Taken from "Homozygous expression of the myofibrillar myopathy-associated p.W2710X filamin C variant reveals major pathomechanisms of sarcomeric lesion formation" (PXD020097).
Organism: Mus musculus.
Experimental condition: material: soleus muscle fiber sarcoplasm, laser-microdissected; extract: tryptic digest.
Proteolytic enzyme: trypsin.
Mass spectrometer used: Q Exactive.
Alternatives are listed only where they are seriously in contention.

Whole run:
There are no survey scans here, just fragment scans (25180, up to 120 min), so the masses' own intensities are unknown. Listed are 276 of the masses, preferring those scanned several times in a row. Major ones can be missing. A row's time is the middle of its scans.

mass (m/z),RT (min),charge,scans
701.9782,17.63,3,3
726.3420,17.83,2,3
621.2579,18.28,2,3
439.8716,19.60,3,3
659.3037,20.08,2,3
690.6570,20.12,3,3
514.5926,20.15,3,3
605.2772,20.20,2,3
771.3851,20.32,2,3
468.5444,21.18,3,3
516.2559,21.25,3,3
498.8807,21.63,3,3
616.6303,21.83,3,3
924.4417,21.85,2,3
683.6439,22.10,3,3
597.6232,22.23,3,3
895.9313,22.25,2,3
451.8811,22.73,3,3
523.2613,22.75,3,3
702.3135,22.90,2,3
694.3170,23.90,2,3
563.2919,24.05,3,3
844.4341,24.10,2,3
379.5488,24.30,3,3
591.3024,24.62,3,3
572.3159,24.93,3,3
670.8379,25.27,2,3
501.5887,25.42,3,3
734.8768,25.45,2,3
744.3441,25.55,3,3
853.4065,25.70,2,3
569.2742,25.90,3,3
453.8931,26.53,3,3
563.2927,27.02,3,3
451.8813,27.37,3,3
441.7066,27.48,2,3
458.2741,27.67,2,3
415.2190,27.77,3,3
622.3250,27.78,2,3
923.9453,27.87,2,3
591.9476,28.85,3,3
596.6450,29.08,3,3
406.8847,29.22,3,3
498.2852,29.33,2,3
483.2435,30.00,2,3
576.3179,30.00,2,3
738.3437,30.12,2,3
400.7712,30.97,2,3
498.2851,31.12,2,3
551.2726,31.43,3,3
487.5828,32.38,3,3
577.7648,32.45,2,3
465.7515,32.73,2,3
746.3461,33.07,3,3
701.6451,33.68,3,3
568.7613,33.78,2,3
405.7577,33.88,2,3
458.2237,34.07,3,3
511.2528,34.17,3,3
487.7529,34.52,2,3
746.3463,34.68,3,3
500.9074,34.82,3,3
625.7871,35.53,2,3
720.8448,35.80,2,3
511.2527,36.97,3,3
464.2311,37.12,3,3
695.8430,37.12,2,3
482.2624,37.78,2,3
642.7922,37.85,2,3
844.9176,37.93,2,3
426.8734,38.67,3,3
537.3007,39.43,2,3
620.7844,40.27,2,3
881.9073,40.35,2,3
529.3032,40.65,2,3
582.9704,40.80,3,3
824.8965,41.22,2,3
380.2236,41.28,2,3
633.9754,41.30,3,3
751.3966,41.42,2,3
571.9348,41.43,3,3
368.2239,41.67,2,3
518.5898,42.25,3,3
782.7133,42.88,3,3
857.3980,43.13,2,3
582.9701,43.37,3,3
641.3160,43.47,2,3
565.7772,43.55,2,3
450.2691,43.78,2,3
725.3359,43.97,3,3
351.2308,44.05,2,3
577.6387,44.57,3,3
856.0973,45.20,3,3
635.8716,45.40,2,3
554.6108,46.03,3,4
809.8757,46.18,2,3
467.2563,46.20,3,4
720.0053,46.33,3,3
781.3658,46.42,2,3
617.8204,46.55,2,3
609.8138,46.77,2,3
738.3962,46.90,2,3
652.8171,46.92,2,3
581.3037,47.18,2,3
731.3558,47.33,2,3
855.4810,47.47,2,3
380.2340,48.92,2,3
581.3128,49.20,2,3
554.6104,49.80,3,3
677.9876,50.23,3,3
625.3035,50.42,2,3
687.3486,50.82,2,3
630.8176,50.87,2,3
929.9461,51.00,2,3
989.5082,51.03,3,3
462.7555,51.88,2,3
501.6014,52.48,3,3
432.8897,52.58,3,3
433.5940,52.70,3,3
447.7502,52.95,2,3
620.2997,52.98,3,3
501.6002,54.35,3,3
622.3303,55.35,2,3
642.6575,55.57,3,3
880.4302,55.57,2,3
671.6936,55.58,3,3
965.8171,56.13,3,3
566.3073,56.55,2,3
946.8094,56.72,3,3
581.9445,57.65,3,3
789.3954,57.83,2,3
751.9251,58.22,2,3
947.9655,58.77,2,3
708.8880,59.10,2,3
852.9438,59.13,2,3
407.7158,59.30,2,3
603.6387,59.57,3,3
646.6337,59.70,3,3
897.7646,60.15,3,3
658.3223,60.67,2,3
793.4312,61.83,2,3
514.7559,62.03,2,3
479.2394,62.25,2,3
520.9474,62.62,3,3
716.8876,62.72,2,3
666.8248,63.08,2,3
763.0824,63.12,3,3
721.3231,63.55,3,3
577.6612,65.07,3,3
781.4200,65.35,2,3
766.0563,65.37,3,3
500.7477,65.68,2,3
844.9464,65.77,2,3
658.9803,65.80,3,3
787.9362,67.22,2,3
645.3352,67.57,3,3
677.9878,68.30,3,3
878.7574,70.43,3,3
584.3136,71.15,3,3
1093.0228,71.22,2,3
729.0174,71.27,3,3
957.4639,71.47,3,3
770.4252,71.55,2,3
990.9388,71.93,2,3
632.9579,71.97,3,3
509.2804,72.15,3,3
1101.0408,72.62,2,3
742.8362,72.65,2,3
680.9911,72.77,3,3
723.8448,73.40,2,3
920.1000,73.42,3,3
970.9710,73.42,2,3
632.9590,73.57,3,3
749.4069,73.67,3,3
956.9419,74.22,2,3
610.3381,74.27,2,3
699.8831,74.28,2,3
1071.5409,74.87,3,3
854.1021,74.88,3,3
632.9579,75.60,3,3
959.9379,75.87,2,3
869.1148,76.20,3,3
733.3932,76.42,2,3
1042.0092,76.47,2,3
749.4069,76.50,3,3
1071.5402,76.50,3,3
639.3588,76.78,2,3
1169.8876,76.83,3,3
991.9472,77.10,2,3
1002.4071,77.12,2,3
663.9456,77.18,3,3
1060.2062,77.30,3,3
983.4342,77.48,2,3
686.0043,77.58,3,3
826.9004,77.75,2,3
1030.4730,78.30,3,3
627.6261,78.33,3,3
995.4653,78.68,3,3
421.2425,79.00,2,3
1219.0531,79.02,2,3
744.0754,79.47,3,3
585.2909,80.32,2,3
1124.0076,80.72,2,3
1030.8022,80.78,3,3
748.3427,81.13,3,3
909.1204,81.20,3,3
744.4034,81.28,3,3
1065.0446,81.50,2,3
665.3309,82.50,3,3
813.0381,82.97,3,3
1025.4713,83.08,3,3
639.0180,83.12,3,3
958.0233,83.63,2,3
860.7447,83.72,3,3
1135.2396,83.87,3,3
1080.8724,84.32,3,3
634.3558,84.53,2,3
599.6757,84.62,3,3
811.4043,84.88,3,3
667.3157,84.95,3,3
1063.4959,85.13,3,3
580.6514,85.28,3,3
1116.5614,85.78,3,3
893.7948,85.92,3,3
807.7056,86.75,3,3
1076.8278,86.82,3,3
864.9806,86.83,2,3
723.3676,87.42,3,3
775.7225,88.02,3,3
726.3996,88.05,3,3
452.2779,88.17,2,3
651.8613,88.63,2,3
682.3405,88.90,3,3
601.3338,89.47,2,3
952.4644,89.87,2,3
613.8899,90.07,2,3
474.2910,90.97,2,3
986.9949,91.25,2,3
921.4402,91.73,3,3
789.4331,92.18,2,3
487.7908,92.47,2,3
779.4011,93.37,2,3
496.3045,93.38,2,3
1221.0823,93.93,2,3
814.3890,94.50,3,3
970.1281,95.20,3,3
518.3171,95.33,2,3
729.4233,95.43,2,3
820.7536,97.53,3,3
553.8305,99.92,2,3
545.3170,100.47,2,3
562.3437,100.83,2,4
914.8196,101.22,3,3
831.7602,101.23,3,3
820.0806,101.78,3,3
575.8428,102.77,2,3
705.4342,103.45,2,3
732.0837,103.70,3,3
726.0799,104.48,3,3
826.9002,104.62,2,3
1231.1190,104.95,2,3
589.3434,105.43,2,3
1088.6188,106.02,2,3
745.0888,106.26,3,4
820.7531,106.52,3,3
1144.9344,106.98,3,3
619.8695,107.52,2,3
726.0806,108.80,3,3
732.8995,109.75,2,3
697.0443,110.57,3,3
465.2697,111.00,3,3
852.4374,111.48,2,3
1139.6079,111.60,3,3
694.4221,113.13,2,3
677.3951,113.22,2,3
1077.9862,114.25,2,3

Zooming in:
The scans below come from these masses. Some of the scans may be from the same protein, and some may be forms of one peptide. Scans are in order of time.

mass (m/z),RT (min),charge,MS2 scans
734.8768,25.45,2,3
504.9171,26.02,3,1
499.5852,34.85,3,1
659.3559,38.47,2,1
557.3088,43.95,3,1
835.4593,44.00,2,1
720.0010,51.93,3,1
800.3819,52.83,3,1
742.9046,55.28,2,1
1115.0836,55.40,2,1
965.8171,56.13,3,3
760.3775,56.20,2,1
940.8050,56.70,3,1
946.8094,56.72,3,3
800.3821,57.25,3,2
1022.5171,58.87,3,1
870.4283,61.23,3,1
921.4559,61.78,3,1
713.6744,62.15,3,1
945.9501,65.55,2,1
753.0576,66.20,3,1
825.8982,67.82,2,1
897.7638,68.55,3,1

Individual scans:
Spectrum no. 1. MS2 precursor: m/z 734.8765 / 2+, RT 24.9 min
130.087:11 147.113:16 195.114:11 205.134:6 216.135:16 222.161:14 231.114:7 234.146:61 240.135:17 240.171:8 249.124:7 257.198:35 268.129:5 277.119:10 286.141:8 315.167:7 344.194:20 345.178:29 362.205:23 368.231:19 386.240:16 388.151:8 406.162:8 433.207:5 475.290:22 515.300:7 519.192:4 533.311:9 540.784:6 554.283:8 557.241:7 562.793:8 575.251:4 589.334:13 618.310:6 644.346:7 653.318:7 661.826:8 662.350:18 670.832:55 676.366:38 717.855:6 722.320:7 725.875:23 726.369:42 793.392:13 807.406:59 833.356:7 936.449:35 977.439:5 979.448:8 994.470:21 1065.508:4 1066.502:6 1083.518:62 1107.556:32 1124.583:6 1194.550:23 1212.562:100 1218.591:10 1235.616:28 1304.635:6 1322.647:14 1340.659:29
Call: KKEFEMSNLQSK 0.99
From: Myosin-2 (Myh2, G3UW82) (or a close relative)
Marked peaks:
130.087 11 y1-NH3
147.113 16 y1
195.114 11 ?
205.134 6 ?
216.135 16 y2-H2O
222.161 14 ?
231.114 7 ?
234.146 61 y2
240.135 17 ?
240.171 8 b2-NH3
249.124 7 internal-EF-CO
257.198 35 b2
268.129 5 ?
277.119 10 internal-EF
286.141 8 ?
315.167 7 internal-SNL
344.194 20 y3-H2O
345.178 29 y3-NH3
362.205 23 y3
368.231 19 b3-H2O
386.240 16 b3
388.151 8 internal-EFE-H2O
406.162 8 internal-EFE
433.207 5 ?
475.290 22 y4
515.300 7 b4-H2O
519.192 4 ?
533.311 9 b4
540.784 6 ?
554.283 8 b9^2
557.241 7 ?
562.793 8 ?
575.251 4 ?
589.334 13 y5
618.310 6 b10^2
644.346 7 b5-H2O
653.318 7 b11-NH3^2
661.826 8 b11^2
662.350 18 b5
670.832 55 y11^2
676.366 38 y6
717.855 6 ?
722.320 7 ?
725.875 23 prec-H2O^2
726.369 42 prec-NH3^2
793.392 13 b6
807.406 59 y7
833.356 7 ?
936.449 35 y8
977.439 5 b8-NH3
979.448 8 ?
994.470 21 b8
1065.508 4 y9-H2O
1066.502 6 ?
1083.518 62 y9
1107.556 32 b9
1124.583 6 ?
1194.550 23 y10-H2O
1212.562 100 y10
1218.591 10 b10-NH3
1235.616 28 b10
1304.635 6 b11-H2O
1322.647 14 b11
1340.659 29 y11

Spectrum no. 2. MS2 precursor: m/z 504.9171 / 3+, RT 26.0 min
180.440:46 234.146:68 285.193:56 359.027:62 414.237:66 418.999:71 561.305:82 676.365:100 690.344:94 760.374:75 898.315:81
Call: K[Formyl]KEFEM[Oxidation]SNLQSK 0.55; alternatively KK[Formyl]EFEM[Oxidation]SNLQSK 0.30; alternatively [Formyl]-KKEFEM[Oxidation]SNLQSK 0.05
Positional isomers that this scan does not fully resolve.
From: Myosin-2 (Myh2, G3UW82) (or a close relative)
Marked peaks for the first candidate:
180.440 46 ?
234.146 68 y2
285.193 56 b2
359.027 62 ?
414.237 66 b3
418.999 71 ?
561.305 82 b4
676.365 100 y6
690.344 94 b5
760.374 75 ?
898.315 81 ?

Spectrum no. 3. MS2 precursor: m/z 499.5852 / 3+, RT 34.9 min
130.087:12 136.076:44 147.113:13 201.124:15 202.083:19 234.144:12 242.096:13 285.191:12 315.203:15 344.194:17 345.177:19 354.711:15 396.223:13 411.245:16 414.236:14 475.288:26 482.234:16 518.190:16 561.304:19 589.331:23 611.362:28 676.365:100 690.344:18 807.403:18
Call: K[Formyl]KEFEMSNLQSK 0.45; alternatively KK[Formyl]EFEMSNLQSK 0.35; alternatively [Formyl]-KKEFEMSNLQSK 0.10
Positional isomers that this scan does not fully resolve.
From: Myosin-2 (Myh2, G3UW82) (or a close relative)
Marked peaks for the first candidate:
130.087 12 y1-NH3
136.076 44 ?
147.113 13 y1
201.124 15 ?
202.083 19 internal-SN
234.144 12 y2
242.096 13 ?
285.191 12 b2
315.203 15 ?
344.194 17 y3-H2O
345.177 19 y3-NH3
354.711 15 ?
396.223 13 b3-H2O
411.245 16 ?
414.236 14 b3
475.288 26 y4
482.234 16 ?
518.190 16 ?
561.304 19 b4
589.331 23 y5
611.362 28 ?
676.365 100 y6
690.344 18 b5
807.403 18 y7

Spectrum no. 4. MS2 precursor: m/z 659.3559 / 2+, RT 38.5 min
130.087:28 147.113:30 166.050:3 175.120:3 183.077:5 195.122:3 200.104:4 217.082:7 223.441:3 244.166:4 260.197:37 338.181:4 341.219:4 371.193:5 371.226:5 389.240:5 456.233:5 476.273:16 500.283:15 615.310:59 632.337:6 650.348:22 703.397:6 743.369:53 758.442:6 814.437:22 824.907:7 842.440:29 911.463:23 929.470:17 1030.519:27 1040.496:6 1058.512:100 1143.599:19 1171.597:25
Call: RTLEDQVSELK 0.99
From: Myosin-2 (Myh2, G3UW82) (or a close relative)
Marked peaks:
130.087 28 y1-NH3
147.113 30 y1
166.050 3 ?
175.120 3 ?
183.077 5 ?
195.122 3 ?
200.104 4 ?
217.082 7 internal-SE
223.441 3 ?
244.166 4 ?
260.197 37 y2
338.181 4 ?
341.219 4 ?
371.193 5 ?
371.226 5 y3-H2O
389.240 5 y3
456.233 5 b8-H2O^2
476.273 16 y4
500.283 15 b4
615.310 59 b5
632.337 6 ?
650.348 22 prec-H2O^2
703.397 6 y6
743.369 53 b6
758.442 6 ?
814.437 22 a7
824.907 7 ?
842.440 29 b7
911.463 23 b8-H2O
929.470 17 b8
1030.519 27 a9
1040.496 6 b9-H2O
1058.512 100 b9
1143.599 19 y10-H2O
1171.597 25 b10

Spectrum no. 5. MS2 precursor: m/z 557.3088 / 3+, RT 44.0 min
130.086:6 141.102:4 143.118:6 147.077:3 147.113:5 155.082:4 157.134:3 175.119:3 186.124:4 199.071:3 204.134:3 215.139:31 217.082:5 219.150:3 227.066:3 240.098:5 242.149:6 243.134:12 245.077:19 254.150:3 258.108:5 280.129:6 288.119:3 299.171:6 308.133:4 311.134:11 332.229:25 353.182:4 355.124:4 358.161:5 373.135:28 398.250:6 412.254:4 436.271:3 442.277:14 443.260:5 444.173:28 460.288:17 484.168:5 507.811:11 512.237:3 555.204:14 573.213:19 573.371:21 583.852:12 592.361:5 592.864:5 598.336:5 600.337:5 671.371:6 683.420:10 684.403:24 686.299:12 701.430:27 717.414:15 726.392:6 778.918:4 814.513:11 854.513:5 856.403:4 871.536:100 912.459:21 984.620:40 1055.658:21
Call: IEDEQAIGIQLQK[Carbamidomethyl]K 0.70; alternatively IEDEQAIGIQLQKK[Carbamidomethyl] 0.05
Positional isomers that this scan does not fully resolve.
From: Myosin-2 (Myh2, G3UW82), if the peptide is right
Marked peaks for the first candidate:
130.086 6 y1-NH3
141.102 4 ?
143.118 6 ?
147.077 3 ?
147.113 5 y1
155.082 4 ?
157.134 3 ?
175.119 3 ?
186.124 4 ?
199.071 3 ?
204.134 3 ?
215.139 31 a2
217.082 5 internal-ED-CO
219.150 3 ?
227.066 3 internal-ED-H2O
240.098 5 internal-EQ-H2O
242.149 6 internal-IQ
243.134 12 b2
245.077 19 internal-ED
254.150 3 ?
258.108 5 internal-EQ
280.129 6 ?
288.119 3 ?
299.171 6 internal-GIQ
308.133 4 ?
311.134 11 ?
332.229 25 y2
353.182 4 ?
355.124 4 internal-DEQ-H2O
358.161 5 b3
373.135 28 internal-DEQ
398.250 6 ?
412.254 4 internal-IGIQ
436.271 3 y7^2
442.277 14 y3-H2O
443.260 5 y3-NH3
444.173 28 internal-DEQA
460.288 17 y3
484.168 5 ?
507.811 11 ?
512.237 3 ?
555.204 14 ?
573.213 19 ?
573.371 21 y4
583.852 12 y10-NH3^2
592.361 5 y10^2
592.864 5 y10^2+i
598.336 5 ?
600.337 5 ?
671.371 6 ?
683.420 10 ?
684.403 24 y5-NH3
686.299 12 b6
701.430 27 y5
717.414 15 ?
726.392 6 ?
778.918 4 y13^2
814.513 11 y6
854.513 5 y7-NH3
856.403 4 b8
871.536 100 y7
912.459 21 ?
984.620 40 y8
1055.658 21 y9

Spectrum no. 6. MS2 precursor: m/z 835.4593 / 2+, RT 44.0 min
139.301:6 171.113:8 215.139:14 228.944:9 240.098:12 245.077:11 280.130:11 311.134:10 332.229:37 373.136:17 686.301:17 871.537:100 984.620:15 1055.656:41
Call: IEDEQAIGIQLQK[Carbamidomethyl]K 0.35
From: Myosin-2 (Myh2, G3UW82), if the peptide is right
Marked peaks:
139.301 6 ?
171.113 8 internal-IG
215.139 14 a2
228.944 9 ?
240.098 12 ?
245.077 11 internal-ED
280.130 11 ?
311.134 10 ?
332.229 37 y2
373.136 17 internal-DEQ
686.301 17 b6
871.537 100 y7
984.620 15 y8
1055.656 41 y9

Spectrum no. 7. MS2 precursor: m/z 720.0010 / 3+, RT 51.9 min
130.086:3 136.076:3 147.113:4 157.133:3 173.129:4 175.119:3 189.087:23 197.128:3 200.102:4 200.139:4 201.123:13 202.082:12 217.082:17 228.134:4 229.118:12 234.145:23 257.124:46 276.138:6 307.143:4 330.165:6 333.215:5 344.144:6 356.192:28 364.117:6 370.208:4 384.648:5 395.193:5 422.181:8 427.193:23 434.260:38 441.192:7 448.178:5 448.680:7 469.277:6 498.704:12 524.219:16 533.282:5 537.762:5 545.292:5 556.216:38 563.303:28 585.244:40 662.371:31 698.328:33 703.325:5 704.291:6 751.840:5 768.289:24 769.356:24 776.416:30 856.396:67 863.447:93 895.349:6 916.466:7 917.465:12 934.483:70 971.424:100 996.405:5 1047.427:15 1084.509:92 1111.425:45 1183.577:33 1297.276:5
Call: SEM[Oxidation]KM[Oxidation]EIDDLASNVETVSK 0.99
From: Myosin-2 (Myh2, G3UW82)
Marked peaks:
130.086 3 y1-NH3
136.076 3 ?
147.113 4 y1
157.133 3 ?
173.129 4 internal-TV-CO
175.119 3 ?
189.087 23 a2
197.128 3 ?
200.102 4 ?
200.139 4 ?
201.123 13 internal-TV
202.082 12 internal-SN
217.082 17 b2
228.134 4 ?
229.118 12 internal-ID
234.145 23 y2
257.124 46 ?
276.138 6 internal-M[Oxidation]K
307.143 4 ?
330.165 6 internal-VET
333.215 5 y3
344.144 6 internal-IDD
356.192 28 ?
364.117 6 b3
370.208 4 ?
384.648 5 b6^2
395.193 5 ?
422.181 8 ?
427.193 23 ?
434.260 38 y4
441.192 7 b7^2
448.178 5 ?
448.680 7 ?
469.277 6 ?
498.704 12 b8^2
524.219 16 ?
533.282 5 ?
537.762 5 ?
545.292 5 y5-H2O
556.216 38 b9^2
563.303 28 y5
585.244 40 ?
662.371 31 y6
698.328 33 ?
703.325 5 ?
704.291 6 b6-CH4SO
751.840 5 ?
768.289 24 b6
769.356 24 ?
776.416 30 y7
856.396 67 ?
863.447 93 y8
895.349 6 ?
916.466 7 y9-H2O
917.465 12 y9-NH3
934.483 70 y9
971.424 100 ?
996.405 5 b8
1047.427 15 b9-CH4SO
1084.509 92 ?
1111.425 45 b9
1183.577 33 ?
1297.276 5 ?

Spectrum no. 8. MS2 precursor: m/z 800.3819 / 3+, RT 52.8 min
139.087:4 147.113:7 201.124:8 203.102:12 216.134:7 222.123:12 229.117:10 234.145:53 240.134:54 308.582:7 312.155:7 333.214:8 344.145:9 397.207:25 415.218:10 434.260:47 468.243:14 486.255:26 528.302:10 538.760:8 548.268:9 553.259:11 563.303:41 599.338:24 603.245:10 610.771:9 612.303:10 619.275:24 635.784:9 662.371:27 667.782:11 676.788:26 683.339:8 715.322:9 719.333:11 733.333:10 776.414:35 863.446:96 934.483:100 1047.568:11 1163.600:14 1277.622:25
Relative to scan 7, this peptide measures about 241.14 Da heavier. Shared peaks include that scan's y2, y3, y4, y5, y6, y7, y8 and y9. Shifted by that mass, divided by the ion's charge: scan 7's b8^2 to 619.275 (b10^2 here), b9^2 to 676.788 (b11^2 here).
Call: EKSEM[Oxidation]KMEIDDLASNVETVSK 0.80; alternatively EKSEMKM[Oxidation]EIDDLASNVETVSK 0.15
Positional isomers that this scan does not fully resolve.
From: Myosin-2 (Myh2, G3UW82)
Marked peaks for the first candidate:
139.087 4 ?
147.113 7 y1
201.124 8 internal-TV
203.102 12 ?
216.134 7 y2-H2O
222.123 12 ?
229.117 10 internal-ID
234.145 53 y2
240.134 54 b2-H2O
308.582 7 ?
312.155 7 ?
333.214 8 y3
344.145 9 internal-IDD
397.207 25 ?
415.218 10 ?
434.260 47 y4
468.243 14 ?
486.255 26 ?
528.302 10 ?
538.760 8 ?
548.268 9 ?
553.259 11 ?
563.303 41 y5
599.338 24 ?
603.245 10 b5-H2O
610.771 9 ?
612.303 10 ?
619.275 24 b10^2
635.784 9 ?
662.371 27 y6
667.782 11 b11-H2O^2
676.788 26 b11^2
683.339 8 ?
715.322 9 ?
719.333 11 ?
733.333 10 b12^2
776.414 35 y7
863.446 96 y8
934.483 100 y9
1047.568 11 y10
1163.600 14 ?
1277.622 25 y12

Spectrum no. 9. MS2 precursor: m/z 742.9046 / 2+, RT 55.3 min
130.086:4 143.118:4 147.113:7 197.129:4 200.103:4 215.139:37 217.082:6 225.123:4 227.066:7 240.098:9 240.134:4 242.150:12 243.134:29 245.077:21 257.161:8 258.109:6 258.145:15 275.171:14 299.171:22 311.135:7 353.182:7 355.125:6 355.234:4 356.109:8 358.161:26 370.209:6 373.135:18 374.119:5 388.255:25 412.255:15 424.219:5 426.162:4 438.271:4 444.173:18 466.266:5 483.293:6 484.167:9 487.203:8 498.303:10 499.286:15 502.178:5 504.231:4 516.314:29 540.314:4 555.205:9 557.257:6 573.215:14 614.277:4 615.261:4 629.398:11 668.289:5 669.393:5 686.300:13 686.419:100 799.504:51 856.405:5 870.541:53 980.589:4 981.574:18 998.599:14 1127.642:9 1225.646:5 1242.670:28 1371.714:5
Call: IEDEQAIGIQLQK 0.99
From: Myosin-2 (Myh2, G3UW82)
Marked peaks:
130.086 4 y1-NH3
143.118 4 ?
147.113 7 y1
197.129 4 ?
200.103 4 internal-QA
215.139 37 a2
217.082 6 internal-ED-CO
225.123 4 b2-H2O
227.066 7 internal-ED-H2O
240.098 9 internal-EQ-H2O
240.134 4 ?
242.150 12 internal-IQ
243.134 29 b2
245.077 21 internal-ED
257.161 8 y2-H2O
258.109 6 internal-EQ
258.145 15 y2-NH3
275.171 14 y2
299.171 22 internal-GIQ
311.135 7 ?
353.182 7 ?
355.125 6 internal-DEQ-H2O
355.234 4 internal-IQL
356.109 8 internal-EDE-H2O
358.161 26 b3
370.209 6 internal-QLQ
373.135 18 internal-DEQ
374.119 5 internal-EDE
388.255 25 y3
412.255 15 internal-IGIQ
424.219 5 ?
426.162 4 ?
438.271 4 ?
444.173 18 internal-DEQA
466.266 5 ?
483.293 6 internal-IQLQ
484.167 9 ?
487.203 8 b4
498.303 10 y4-H2O
499.286 15 y4-NH3
502.178 5 internal-EDEQ
504.231 4 ?
516.314 29 y4
540.314 4 ?
555.205 9 ?
557.257 6 ?
573.215 14 ?
614.277 4 ?
615.261 4 b5
629.398 11 y5
668.289 5 b6-H2O
669.393 5 y6-NH3
686.300 13 b6
686.419 100 y6
799.504 51 y7
856.405 5 b8
870.541 53 y8
980.589 4 ?
981.574 18 y9-NH3
998.599 14 y9
1127.642 9 y10
1225.646 5 y11-NH3
1242.670 28 y11
1371.714 5 y12

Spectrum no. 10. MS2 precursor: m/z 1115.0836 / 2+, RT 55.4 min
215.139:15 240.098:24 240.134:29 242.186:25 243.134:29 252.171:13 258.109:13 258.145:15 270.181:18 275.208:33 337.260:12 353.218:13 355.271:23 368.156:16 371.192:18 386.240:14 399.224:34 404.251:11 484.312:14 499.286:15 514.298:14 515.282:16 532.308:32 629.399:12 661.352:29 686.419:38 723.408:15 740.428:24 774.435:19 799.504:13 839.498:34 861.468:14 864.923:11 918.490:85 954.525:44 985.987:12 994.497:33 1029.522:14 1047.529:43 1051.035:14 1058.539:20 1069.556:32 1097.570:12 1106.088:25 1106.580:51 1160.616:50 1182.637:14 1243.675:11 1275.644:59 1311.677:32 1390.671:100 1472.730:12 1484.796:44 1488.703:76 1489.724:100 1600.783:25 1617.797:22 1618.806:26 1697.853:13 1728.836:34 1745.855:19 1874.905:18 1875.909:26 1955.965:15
Call: IKLEQQVDDLEGSLEQEKK 0.99
From: Myosin-2 (Myh2, G3UW82) (or a close relative)
Marked peaks:
215.139 15 internal-LE-CO
240.098 24 internal-EQ-H2O
240.134 29 internal-EK-H2O
242.186 25 b2
243.134 29 internal-LE
252.171 13 ?
258.109 13 internal-EQ
258.145 15 internal-EK
270.181 18 ?
275.208 33 y2
337.260 12 b3-H2O
353.218 13 ?
355.271 23 b3
368.156 16 ?
371.192 18 internal-LEQ
386.240 14 y3-H2O
399.224 34 ?
404.251 11 y3
484.312 14 b4
499.286 15 internal-KLEQ
514.298 14 y4-H2O
515.282 16 y4-NH3
532.308 32 y4
629.399 12 ?
661.352 29 y5
686.419 38 ?
723.408 15 b6-NH3
740.428 24 b6
774.435 19 y6
799.504 13 ?
839.498 34 b7
861.468 14 y7
864.923 11 y15-NH3^2
918.490 85 y8
954.525 44 b8
985.987 12 y17-NH3^2
994.497 33 y17^2
1029.522 14 y9-H2O
1047.529 43 y9
1051.035 14 ?
1058.539 20 y18^2
1069.556 32 b9
1097.570 12 ?
1106.088 25 prec-H2O^2
1106.580 51 prec-NH3^2
1160.616 50 y10
1182.637 14 b10
1243.675 11 ?
1275.644 59 y11
1311.677 32 b11
1390.671 100 y12
1472.730 12 ?
1484.796 44 ?
1488.703 76 ?
1489.724 100 ?
1600.783 25 y14-NH3
1617.797 22 y14
1618.806 26 y14+i
1697.853 13 b15
1728.836 34 y15-NH3
1745.855 19 y15
1874.905 18 y16
1875.909 26 y16+i
1955.965 15 ?

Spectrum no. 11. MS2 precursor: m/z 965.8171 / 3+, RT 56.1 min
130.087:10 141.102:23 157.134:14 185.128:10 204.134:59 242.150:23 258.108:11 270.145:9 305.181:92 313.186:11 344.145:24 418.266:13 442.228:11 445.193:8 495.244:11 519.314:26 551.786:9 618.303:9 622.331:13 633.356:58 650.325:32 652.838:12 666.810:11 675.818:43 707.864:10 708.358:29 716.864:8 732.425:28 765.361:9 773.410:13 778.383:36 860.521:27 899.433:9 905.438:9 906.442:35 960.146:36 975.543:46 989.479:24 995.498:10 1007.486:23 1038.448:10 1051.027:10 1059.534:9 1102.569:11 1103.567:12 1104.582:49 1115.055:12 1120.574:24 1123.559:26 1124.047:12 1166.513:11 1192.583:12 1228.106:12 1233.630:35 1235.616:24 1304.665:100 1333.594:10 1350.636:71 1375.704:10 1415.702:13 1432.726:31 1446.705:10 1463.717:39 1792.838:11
Call: not identified

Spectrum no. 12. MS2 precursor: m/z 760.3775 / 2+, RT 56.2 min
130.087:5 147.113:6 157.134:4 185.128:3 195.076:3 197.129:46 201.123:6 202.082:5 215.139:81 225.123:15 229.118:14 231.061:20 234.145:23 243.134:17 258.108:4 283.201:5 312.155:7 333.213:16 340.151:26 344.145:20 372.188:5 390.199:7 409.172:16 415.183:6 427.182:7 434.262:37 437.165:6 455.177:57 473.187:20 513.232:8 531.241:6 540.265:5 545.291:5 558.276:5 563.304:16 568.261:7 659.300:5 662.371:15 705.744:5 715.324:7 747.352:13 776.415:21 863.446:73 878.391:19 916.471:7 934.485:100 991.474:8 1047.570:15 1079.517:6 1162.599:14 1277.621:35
Compared with scan 7, this peptide measures about 638.24 Da lighter. Shared peaks include that scan's y2, y3, y4, y5, y6, y7, y8 and y9. Shifted by that mass: that scan's b9 to 473.187 (b4 here).
Call: EIDDLASNVETVSK 0.99
From: Myosin-2 (Myh2, G3UW82)
Marked peaks:
130.087 5 y1-NH3
147.113 6 y1
157.134 4 internal-LA-CO
185.128 3 internal-LA
195.076 3 ?
197.129 46 ?
201.123 6 internal-TV
202.082 5 internal-SN
215.139 81 a2
225.123 15 b2-H2O
229.118 14 internal-ID
231.061 20 internal-DD
234.145 23 y2
243.134 17 b2
258.108 4 ?
283.201 5 ?
312.155 7 ?
333.213 16 y3
340.151 26 b3-H2O
344.145 20 internal-IDD
372.188 5 internal-ASNV
390.199 7 ?
409.172 16 ?
415.183 6 internal-DDLA
427.182 7 ?
434.262 37 y4
437.165 6 ?
455.177 57 b4-H2O
473.187 20 b4
513.232 8 ?
531.241 6 ?
540.265 5 ?
545.291 5 y5-H2O
558.276 5 ?
563.304 16 y5
568.261 7 b5-H2O
659.300 5 ?
662.371 15 y6
705.744 5 ?
715.324 7 ?
747.352 13 ?
776.415 21 y7
863.446 73 y8
878.391 19 ?
916.471 7 y9-H2O
934.485 100 y9
991.474 8 ?
1047.570 15 y10
1079.517 6 ?
1162.599 14 y11
1277.621 35 y12

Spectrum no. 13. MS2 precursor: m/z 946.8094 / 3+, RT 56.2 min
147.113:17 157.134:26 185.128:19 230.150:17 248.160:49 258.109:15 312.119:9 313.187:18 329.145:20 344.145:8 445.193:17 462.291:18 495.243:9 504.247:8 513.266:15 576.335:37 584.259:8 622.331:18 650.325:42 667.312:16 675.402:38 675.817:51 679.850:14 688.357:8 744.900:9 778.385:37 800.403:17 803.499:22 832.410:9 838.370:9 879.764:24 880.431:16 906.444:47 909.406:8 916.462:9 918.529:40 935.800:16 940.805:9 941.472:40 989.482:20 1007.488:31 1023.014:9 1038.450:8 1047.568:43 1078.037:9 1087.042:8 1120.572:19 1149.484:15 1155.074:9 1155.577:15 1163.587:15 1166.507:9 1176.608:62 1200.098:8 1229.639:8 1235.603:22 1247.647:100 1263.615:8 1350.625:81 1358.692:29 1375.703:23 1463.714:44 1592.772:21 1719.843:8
Call: ALQEAHQQTLDDLQAEEDKVNTLTK 0.99
From: Myosin-2 (Myh2, G3UW82) (or a close relative)
Marked peaks:
147.113 17 y1
157.134 26 a2
185.128 19 b2
230.150 17 y2-H2O
248.160 49 y2
258.109 15 internal-QE
312.119 9 ?
313.187 18 b3
329.145 20 internal-QEA
344.145 8 internal-LDD
445.193 17 internal-TLDD
462.291 18 y4
495.243 9 b9-H2O^2
504.247 8 b9^2
513.266 15 b5
576.335 37 y5
584.259 8 ?
622.331 18 a6
650.325 42 b6
667.312 16 b12-NH3^2
675.402 38 y6
675.817 51 b12^2
679.850 14 y12-NH3^2
688.357 8 y12^2
744.900 9 y13^2
778.385 37 b7
800.403 17 ?
803.499 22 y7
832.410 9 ?
838.370 9 ?
879.764 24 ?
880.431 16 ?
906.444 47 b8
909.406 8 ?
916.462 9 y16^2
918.529 40 y8
935.800 16 ?
940.805 9 prec-H2O^3
941.472 40 ?
989.482 20 b9-H2O
1007.488 31 b9
1023.014 9 ?
1038.450 8 ?
1047.568 43 y9
1078.037 9 ?
1087.042 8 ?
1120.572 19 b10
1149.484 15 ?
1155.074 9 y20-NH3^2
1155.577 15 y20-NH3^2+i
1163.587 15 y20^2
1166.507 9 ?
1176.608 62 y10
1200.098 8 ?
1229.639 8 y11-H2O
1235.603 22 b11
1247.647 100 y11
1263.615 8 y22^2
1350.625 81 b12
1358.692 29 y12-NH3
1375.703 23 y12
1463.714 44 b13
1592.772 21 ?
1719.843 8 ?

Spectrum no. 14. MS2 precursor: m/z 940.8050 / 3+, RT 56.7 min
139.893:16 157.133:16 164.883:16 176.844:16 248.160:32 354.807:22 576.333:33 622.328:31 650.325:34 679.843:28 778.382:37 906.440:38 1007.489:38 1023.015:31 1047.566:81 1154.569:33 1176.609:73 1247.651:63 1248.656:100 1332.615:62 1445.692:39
Call: ALQEAHQQTLD[Dehydrated]DLQAEEDKVNTLTK 0.45; alternatively ALQEAHQQTLDD[Dehydrated]LQAEEDKVNTLTK 0.45
Positional isomers that this scan does not fully resolve.
From: Myosin-2 (Myh2, G3UW82) (or a close relative)
Marked peaks for the first candidate:
139.893 16 ?
157.133 16 a2
164.883 16 ?
176.844 16 ?
248.160 32 y2
354.807 22 ?
576.333 33 y5
622.328 31 a6
650.325 34 b6
679.843 28 y12-NH3^2
778.382 37 b7
906.440 38 b8
1007.489 38 b9
1023.015 31 ?
1047.566 81 y9
1154.569 33 y20^2
1176.609 73 y10
1247.651 63 y11
1248.656 100 ?
1332.615 62 b12
1445.692 39 b13

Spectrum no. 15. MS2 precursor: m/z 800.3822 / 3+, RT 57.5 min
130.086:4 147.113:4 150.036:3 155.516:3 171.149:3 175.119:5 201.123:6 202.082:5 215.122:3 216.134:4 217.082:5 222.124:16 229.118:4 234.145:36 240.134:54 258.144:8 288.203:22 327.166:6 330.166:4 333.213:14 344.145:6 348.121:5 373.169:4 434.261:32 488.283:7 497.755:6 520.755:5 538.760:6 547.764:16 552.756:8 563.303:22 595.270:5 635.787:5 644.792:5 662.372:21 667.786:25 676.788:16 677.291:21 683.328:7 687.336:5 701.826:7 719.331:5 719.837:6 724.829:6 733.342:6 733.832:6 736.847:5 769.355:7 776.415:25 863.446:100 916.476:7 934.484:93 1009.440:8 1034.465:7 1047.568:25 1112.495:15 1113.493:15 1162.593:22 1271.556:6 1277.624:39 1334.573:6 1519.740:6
Relative to scan 7, this peptide measures about 241.14 Da heavier. Recurring here: scan 7's y2, y3, y4, y5, y6, y7, y8 and y9. Shifted by that mass, divided by the ion's charge: that scan's b6 to 1009.440 (b8 here), b9^2 to 676.788 (b11^2 here).
Call: EKSEM[Oxidation]KMEIDDLASNVETVSK 0.65; alternatively EKSEMKM[Oxidation]EIDDLASNVETVSK 0.35
Positional isomers that this scan does not fully resolve.
From: Myosin-2 (Myh2, G3UW82)
Marked peaks for the first candidate:
130.086 4 y1-NH3
147.113 4 y1
150.036 3 ?
155.516 3 ?
171.149 3 ?
175.119 5 ?
201.123 6 internal-TV
202.082 5 internal-SN
215.122 3 ?
216.134 4 y2-H2O
217.082 5 internal-SE
222.124 16 ?
229.118 4 internal-ID
234.145 36 y2
240.134 54 b2-H2O
258.144 8 b2
288.203 22 ?
327.166 6 b3-H2O
330.166 4 internal-VET
333.213 14 y3
344.145 6 internal-IDD
348.121 5 ?
373.169 4 ?
434.261 32 y4
488.283 7 ?
497.755 6 ?
520.755 5 ?
538.760 6 ?
547.764 16 ?
552.756 8 b9-H2O^2
563.303 22 y5
595.270 5 ?
635.787 5 ?
644.792 5 ?
662.372 21 y6
667.786 25 b11-H2O^2
676.788 16 b11^2
677.291 21 b11^2+i
683.328 7 ?
687.336 5 ?
701.826 7 ?
719.331 5 ?
719.837 6 ?
724.829 6 ?
733.342 6 ?
733.832 6 ?
736.847 5 ?
769.355 7 ?
776.415 25 y7
863.446 100 y8
916.476 7 y9-H2O
934.484 93 y9
1009.440 8 b8
1034.465 7 ?
1047.568 25 y10
1112.495 15 ?
1113.493 15 ?
1162.593 22 y11
1271.556 6 ?
1277.624 39 y12
1334.573 6 ?
1519.740 6 y14

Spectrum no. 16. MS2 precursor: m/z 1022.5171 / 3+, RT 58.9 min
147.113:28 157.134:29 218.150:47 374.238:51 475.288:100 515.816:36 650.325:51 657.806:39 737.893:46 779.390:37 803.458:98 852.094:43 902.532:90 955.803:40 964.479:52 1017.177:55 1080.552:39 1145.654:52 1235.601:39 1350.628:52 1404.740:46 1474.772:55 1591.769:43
Relative to scan 13, this peptide measures about 227.12 Da heavier. Recurring here: scan 13's b6, b11, b12 and y1. Moved by the same mass: scan 13's y2 to 475.288 (y4 here), y5 to 803.458 (y7 here), y6 to 902.532 (y8 here), y8 to 1145.654 (y10 here), y11 to 1474.772 (y13 here).
Call: ALQEAHQQTLDDLQAEEDKVNTLTK[Formyl]AK 0.85
From: Myosin-2 (Myh2, G3UW82) (or a close relative)
Marked peaks:
147.113 28 y1
157.134 29 a2
218.150 47 y2
374.238 51 y3
475.288 100 y4
515.816 36 y9^2
650.325 51 b6
657.806 39 ?
737.893 46 y13^2
779.390 37 ?
803.458 98 y7
852.094 43 ?
902.532 90 y8
955.803 40 ?
964.479 52 y17-H2O^2
1017.177 55 ?
1080.552 39 y19^2
1145.654 52 y10
1235.601 39 b11
1350.628 52 b12
1404.740 46 ?
1474.772 55 y13
1591.769 43 b14

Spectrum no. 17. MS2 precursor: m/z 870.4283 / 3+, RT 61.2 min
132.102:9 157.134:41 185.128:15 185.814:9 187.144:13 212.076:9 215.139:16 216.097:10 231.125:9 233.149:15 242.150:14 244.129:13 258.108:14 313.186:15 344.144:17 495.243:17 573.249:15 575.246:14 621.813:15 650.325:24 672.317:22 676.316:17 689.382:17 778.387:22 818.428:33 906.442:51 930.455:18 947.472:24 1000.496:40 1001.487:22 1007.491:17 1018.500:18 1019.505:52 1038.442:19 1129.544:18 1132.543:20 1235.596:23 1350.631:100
Against scan 13, the neutral mass is about 229.14 Da lighter. Shared peaks include scan 13's b2, b3, b6, b7, b8, b9, b11 and b12. Moved by the same mass: that scan's y4 to 233.149 (y2 here), y8 to 689.382 (y6 here), y9 to 818.428 (y7 here), y10 to 947.472 (y8 here), y11 to 1018.500 (y9 here).
Call: ALQEAHQQTLDDLQAEEDKVNTL 0.99
From: Myosin-2 (Myh2, G3UW82) (or a close relative)
Marked peaks:
132.102 9 y1
157.134 41 a2
185.128 15 b2
185.814 9 ?
187.144 13 ?
212.076 9 ?
215.139 16 y2-H2O
216.097 10 internal-NT
231.125 9 ?
233.149 15 y2
242.150 14 internal-LQ
244.129 13 internal-DK
258.108 14 internal-QE
313.186 15 b3
344.144 17 internal-LDD
495.243 17 b9-H2O^2
573.249 15 ?
575.246 14 ?
621.813 15 y11-NH3^2
650.325 24 b6
672.317 22 ?
676.316 17 ?
689.382 17 y6
778.387 22 b7
818.428 33 y7
906.442 51 b8
930.455 18 y8-NH3
947.472 24 y8
1000.496 40 y9-H2O
1001.487 22 y9-NH3
1007.491 17 b9
1018.500 18 y9
1019.505 52 ?
1038.442 19 ?
1129.544 18 y10-NH3
1132.543 20 ?
1235.596 23 b11
1350.631 100 b12

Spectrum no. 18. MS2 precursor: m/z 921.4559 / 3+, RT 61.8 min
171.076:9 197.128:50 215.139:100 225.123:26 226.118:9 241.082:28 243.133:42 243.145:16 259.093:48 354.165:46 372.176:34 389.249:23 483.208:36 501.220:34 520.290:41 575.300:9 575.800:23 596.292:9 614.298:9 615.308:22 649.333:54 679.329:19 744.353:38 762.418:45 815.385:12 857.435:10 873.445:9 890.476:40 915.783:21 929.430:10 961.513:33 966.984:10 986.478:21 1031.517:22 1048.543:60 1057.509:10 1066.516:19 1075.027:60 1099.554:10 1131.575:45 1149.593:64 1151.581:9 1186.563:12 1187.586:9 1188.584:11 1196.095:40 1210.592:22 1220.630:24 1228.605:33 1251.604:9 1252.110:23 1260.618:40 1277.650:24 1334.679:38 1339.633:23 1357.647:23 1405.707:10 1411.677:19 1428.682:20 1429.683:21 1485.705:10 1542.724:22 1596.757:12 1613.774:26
Call: ELEEISERLEEAGGATSAQIEMNKK 0.99
From: Myosin-2 (Myh2, G3UW82) (or a close relative)
Marked peaks:
171.076 9 ?
197.128 50 ?
215.139 100 a2
225.123 26 b2-H2O
226.118 9 ?
241.082 28 internal-EE-H2O
243.133 42 b2
243.145 16 internal-NK
259.093 48 internal-EE
354.165 46 b3-H2O
372.176 34 b3
389.249 23 y3
483.208 36 b4-H2O
501.220 34 b4
520.290 41 y4
575.300 9 y10^2
575.800 23 ?
596.292 9 b5-H2O
614.298 9 b5
615.308 22 ?
649.333 54 y5
679.329 19 b11^2
744.353 38 ?
762.418 45 y6
815.385 12 ?
857.435 10 ?
873.445 9 y7-NH3
890.476 40 y7
915.783 21 prec-NH3^3
929.430 10 ?
961.513 33 y8
966.984 10 y18^2
986.478 21 b8
1031.517 22 y19^2
1048.543 60 y9
1057.509 10 b20^2
1066.516 19 y20-NH3^2
1075.027 60 y20^2
1099.554 10 b9
1131.575 45 y21^2
1149.593 64 y10
1151.581 9 ?
1186.563 12 ?
1187.586 9 y22-NH3^2
1188.584 11 ?
1196.095 40 y22^2
1210.592 22 b10-H2O
1220.630 24 y11
1228.605 33 b10
1251.604 9 y23-H2O^2
1252.110 23 y23-NH3^2
1260.618 40 y23^2
1277.650 24 y12
1334.679 38 y13
1339.633 23 b11-H2O
1357.647 23 b11
1405.707 10 y14
1411.677 19 ?
1428.682 20 b12
1429.683 21 b12+i
1485.705 10 b13
1542.724 22 b14
1596.757 12 ?
1613.774 26 b15

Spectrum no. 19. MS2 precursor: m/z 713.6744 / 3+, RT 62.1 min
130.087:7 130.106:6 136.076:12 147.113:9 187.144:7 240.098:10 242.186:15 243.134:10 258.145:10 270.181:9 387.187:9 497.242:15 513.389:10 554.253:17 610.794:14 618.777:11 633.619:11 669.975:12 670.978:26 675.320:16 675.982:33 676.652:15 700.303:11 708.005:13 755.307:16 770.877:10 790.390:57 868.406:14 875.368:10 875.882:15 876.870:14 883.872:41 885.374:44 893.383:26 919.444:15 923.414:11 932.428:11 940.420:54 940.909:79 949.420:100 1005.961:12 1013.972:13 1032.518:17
Call: IKLEQQVDDLEGSLEQEK plus a calcium ion in place of two protons (+37.947 Da), site not determined 0.40
From: Myosin-2 (Myh2, G3UW82) (or a close relative), if the peptide is right
Marked peaks:
130.087 7 y1-NH3
130.106 6 ?
136.076 12 ?
147.113 9 y1
187.144 7 ?
240.098 10 ?
242.186 15 b2
243.134 10 internal-LE
258.145 10 y2-H2O
270.181 9 ?
387.187 9 y3-NH3
497.242 15 ?
513.389 10 ?
554.253 17 b9^2
610.794 14 b10^2
618.777 11 ?
633.619 11 ?
669.975 12 ?
670.978 26 ?
675.320 16 b11^2
675.982 33 y17^3
676.652 15 ?
700.303 11 y12^2
708.005 13 prec-NH3^3
755.307 16 ?
770.877 10 ?
790.390 57 y7
868.406 14 b15^2
875.368 10 ?
875.882 15 ?
876.870 14 ?
883.872 41 y15-H2O^2
885.374 44 ?
893.383 26 ?
919.444 15 y8
923.414 11 ?
932.428 11 b16^2
940.420 54 y16-H2O^2
940.909 79 y16-NH3^2
949.420 100 y16^2
1005.961 12 ?
1013.972 13 ?
1032.518 17 y9

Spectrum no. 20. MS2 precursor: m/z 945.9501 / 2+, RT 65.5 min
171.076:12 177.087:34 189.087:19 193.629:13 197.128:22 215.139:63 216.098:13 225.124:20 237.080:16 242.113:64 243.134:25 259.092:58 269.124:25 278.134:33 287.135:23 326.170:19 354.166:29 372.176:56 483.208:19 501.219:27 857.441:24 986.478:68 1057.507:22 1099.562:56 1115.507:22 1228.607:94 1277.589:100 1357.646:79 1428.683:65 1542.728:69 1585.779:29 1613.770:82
Relative to scan 18, the neutral mass is about 871.46 Da lighter. Recurring here: that scan's b4, b8, b9, b10, b11, b12, b14 and b15. Moved by the same mass: scan 18's y9 to 177.087 (y2 here), y10 to 278.134 (y3 here).
Call: ELEEISERLEEAGGATSA 0.99
From: Myosin-2 (Myh2, G3UW82) (or a close relative)
Marked peaks:
171.076 12 internal-TS-H2O
177.087 34 y2
189.087 19 internal-TS
193.629 13 ?
197.128 22 ?
215.139 63 a2
216.098 13 ?
225.124 20 b2-H2O
237.080 16 ?
242.113 64 ?
243.134 25 b2
259.092 58 internal-EE
269.124 25 ?
278.134 33 y3
287.135 23 internal-GGAT
326.170 19 ?
354.166 29 b3-H2O
372.176 56 b3
483.208 19 b4-H2O
501.219 27 b4
857.441 24 ?
986.478 68 b8
1057.507 22 ?
1099.562 56 b9
1115.507 22 ?
1228.607 94 b10
1277.589 100 y13
1357.646 79 b11
1428.683 65 b12
1542.728 69 b14
1585.779 29 a15
1613.770 82 b15

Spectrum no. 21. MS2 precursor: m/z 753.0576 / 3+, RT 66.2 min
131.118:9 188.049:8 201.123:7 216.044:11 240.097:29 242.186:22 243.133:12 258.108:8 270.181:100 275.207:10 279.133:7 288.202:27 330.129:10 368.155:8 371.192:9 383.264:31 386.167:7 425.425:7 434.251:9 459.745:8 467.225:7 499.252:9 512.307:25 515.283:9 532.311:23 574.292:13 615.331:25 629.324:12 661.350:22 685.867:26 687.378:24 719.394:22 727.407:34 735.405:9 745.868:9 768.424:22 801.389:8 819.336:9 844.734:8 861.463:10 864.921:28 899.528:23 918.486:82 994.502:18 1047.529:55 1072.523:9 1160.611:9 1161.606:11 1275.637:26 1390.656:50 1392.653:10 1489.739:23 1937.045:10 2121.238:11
Compared with scan 10, the neutral mass is about 28.00 Da heavier. The peaks in common include scan 10's y5, y7, y8, y9, y10, y11, y12 and y17^2. Shifted by that mass: that scan's b2 to 270.181, b3 to 383.264, b4 to 512.307, b6 to 768.424.
Call: IK[Formyl]LEQQVDDLEGSLEQEKK 0.60; alternatively [Formyl]-IKLEQQVDDLEGSLEQEKK 0.30
Positional isomers that this scan does not fully resolve.
From: Myosin-2 (Myh2, G3UW82) (or a close relative)
Marked peaks for the first candidate:
131.118 9 ?
188.049 8 ?
201.123 7 internal-SL
216.044 11 ?
240.097 29 internal-EQ-H2O
242.186 22 a2
243.133 12 internal-LE
258.108 8 internal-EQ
270.181 100 b2
275.207 10 y2
279.133 7 ?
288.202 27 ?
330.129 10 internal-VDD
368.155 8 internal-EQQ-H2O
371.192 9 internal-LEQ
383.264 31 b3
386.167 7 internal-EQQ
425.425 7 ?
434.251 9 b7^2
459.745 8 y8^2
467.225 7 ?
499.252 9 internal-LEQQ
512.307 25 b4
515.283 9 y4-NH3
532.311 23 y4
574.292 13 ?
615.331 25 ?
629.324 12 y11-H2O^2
661.350 22 y5
685.867 26 ?
687.378 24 ?
719.394 22 ?
727.407 34 ?
735.405 9 ?
745.868 9 ?
768.424 22 b6
801.389 8 ?
819.336 9 ?
844.734 8 ?
861.463 10 y7
864.921 28 y15-NH3^2
899.528 23 ?
918.486 82 y8
994.502 18 y17^2
1047.529 55 y9
1072.523 9 ?
1160.611 9 y10
1161.606 11 y10+i
1275.637 26 y11
1390.656 50 y12
1392.653 10 ?
1489.739 23 y13
1937.045 10 ?
2121.238 11 ?

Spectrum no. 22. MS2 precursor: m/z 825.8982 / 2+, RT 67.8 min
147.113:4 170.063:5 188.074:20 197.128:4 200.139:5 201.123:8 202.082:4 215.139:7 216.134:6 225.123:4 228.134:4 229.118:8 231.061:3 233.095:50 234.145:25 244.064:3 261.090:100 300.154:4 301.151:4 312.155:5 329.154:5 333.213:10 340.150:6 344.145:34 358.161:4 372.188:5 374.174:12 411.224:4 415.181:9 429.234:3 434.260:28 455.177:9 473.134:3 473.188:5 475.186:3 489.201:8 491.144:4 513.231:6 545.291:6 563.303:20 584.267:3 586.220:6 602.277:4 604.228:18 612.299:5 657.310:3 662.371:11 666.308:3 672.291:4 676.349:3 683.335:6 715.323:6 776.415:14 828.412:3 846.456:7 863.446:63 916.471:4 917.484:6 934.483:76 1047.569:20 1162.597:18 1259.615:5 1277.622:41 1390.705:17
Compared with scan 12, the neutral mass is about 131.04 Da heavier. Recurring here: scan 12's y5, y6, y7, y8, y9, y10, y11 and y12. Shifted by that mass: scan 12's b2 to 374.174 (b3 here), b4 to 604.228 (b5 here).
Call: MEIDDLASNVETVSK 0.99
From: Myosin-2 (Myh2, G3UW82)
Marked peaks:
147.113 4 y1
170.063 5 ?
188.074 20 ?
197.128 4 ?
200.139 5 ?
201.123 8 internal-TV
202.082 4 internal-SN
215.139 7 ?
216.134 6 y2-H2O
225.123 4 ?
228.134 4 ?
229.118 8 internal-ID
231.061 3 internal-DD
233.095 50 a2
234.145 25 y2
244.064 3 ?
261.090 100 b2
300.154 4 internal-DLA
301.151 4 internal-SNV
312.155 5 ?
329.154 5 ?
333.213 10 y3
340.150 6 internal-EID-H2O
344.145 34 internal-IDD
358.161 4 internal-EID
372.188 5 internal-ASNV
374.174 12 b3
411.224 4 ?
415.181 9 internal-DDLA
429.234 3 internal-VETV
434.260 28 y4
455.177 9 ?
473.134 3 ?
473.188 5 internal-EIDD
475.186 3 ?
489.201 8 b4
491.144 4 ?
513.231 6 ?
545.291 6 y5-H2O
563.303 20 y5
584.267 3 ?
586.220 6 b5-H2O
602.277 4 ?
604.228 18 b5
612.299 5 ?
657.310 3 ?
662.371 11 y6
666.308 3 ?
672.291 4 ?
676.349 3 ?
683.335 6 ?
715.323 6 ?
776.415 14 y7
828.412 3 ?
846.456 7 ?
863.446 63 y8
916.471 4 y9-H2O
917.484 6 ?
934.483 76 y9
1047.569 20 y10
1162.597 18 y11
1259.615 5 y12-H2O
1277.622 41 y12
1390.705 17 y13

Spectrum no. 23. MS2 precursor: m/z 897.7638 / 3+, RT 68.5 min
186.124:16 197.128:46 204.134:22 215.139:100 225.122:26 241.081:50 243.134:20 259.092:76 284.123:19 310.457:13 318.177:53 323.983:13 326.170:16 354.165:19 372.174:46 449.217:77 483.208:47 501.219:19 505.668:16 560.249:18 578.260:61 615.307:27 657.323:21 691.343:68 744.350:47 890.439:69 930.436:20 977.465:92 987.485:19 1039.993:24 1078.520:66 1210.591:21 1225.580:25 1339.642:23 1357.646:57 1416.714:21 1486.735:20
Call: no confident match

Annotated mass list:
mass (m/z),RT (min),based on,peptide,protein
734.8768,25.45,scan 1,KKEFEMSNLQSK,Myh2 (or a close relative)
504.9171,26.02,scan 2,K[Formyl]KEFEM[Oxidation]SNLQSK (site uncertain),Myh2 (or a close relative)
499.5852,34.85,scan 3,K[Formyl]KEFEMSNLQSK (site uncertain),Myh2 (or a close relative)
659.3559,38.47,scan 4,RTLEDQVSELK,Myh2 (or a close relative)
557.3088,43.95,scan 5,IEDEQAIGIQLQK[Carbamidomethyl]K (uncertain),"Myh2, if the peptide is right"
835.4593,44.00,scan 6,IEDEQAIGIQLQK[Carbamidomethyl]K (only a guess),"Myh2, if the peptide is right"
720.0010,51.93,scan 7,SEM[Oxidation]KM[Oxidation]EIDDLASNVETVSK,Myh2
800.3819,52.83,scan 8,EKSEM[Oxidation]KMEIDDLASNVETVSK (site uncertain),Myh2
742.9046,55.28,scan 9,IEDEQAIGIQLQK,Myh2
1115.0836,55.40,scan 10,IKLEQQVDDLEGSLEQEKK,Myh2 (or a close relative)
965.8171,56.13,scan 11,unknown,-
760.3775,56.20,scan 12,EIDDLASNVETVSK,Myh2
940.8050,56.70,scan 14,ALQEAHQQTLD[Dehydrated]DLQAEEDKVNTLTK (site uncertain),Myh2 (or a close relative)
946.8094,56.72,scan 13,ALQEAHQQTLDDLQAEEDKVNTLTK,Myh2 (or a close relative)
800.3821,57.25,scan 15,EKSEM[Oxidation]KMEIDDLASNVETVSK (site uncertain),Myh2
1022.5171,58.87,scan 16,ALQEAHQQTLDDLQAEEDKVNTLTK[Formyl]AK,Myh2 (or a close relative)
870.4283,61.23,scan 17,ALQEAHQQTLDDLQAEEDKVNTL,Myh2 (or a close relative)
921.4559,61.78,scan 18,ELEEISERLEEAGGATSAQIEMNKK,Myh2 (or a close relative)
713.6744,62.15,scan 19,IKLEQQVDDLEGSLEQEK + a calcium ion in place of two protons (+37.947 Da) (site open) (only a guess),"Myh2 (or a close relative), if the peptide is right"
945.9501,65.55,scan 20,ELEEISERLEEAGGATSA,Myh2 (or a close relative)
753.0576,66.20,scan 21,IK[Formyl]LEQQVDDLEGSLEQEKK (site uncertain),Myh2 (or a close relative)
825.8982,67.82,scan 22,MEIDDLASNVETVSK,Myh2
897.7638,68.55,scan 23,unknown,-

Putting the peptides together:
- Scans 1, 2, 3, 4, 7, 8, 9, 10, 12, 13, 14, 15, 16, 17, 18, 20, 21 and 22: 13 peptides of Myosin-2 (Myh2, G3UW82). These scans cover residues 1005-1050, 1089-1113, 1149-1173, 1227-1247 and 1257-1267 of its 1942 residues. 8 of the peptides could also come from a close relative. Scans 5, 6 and 19 may belong here too.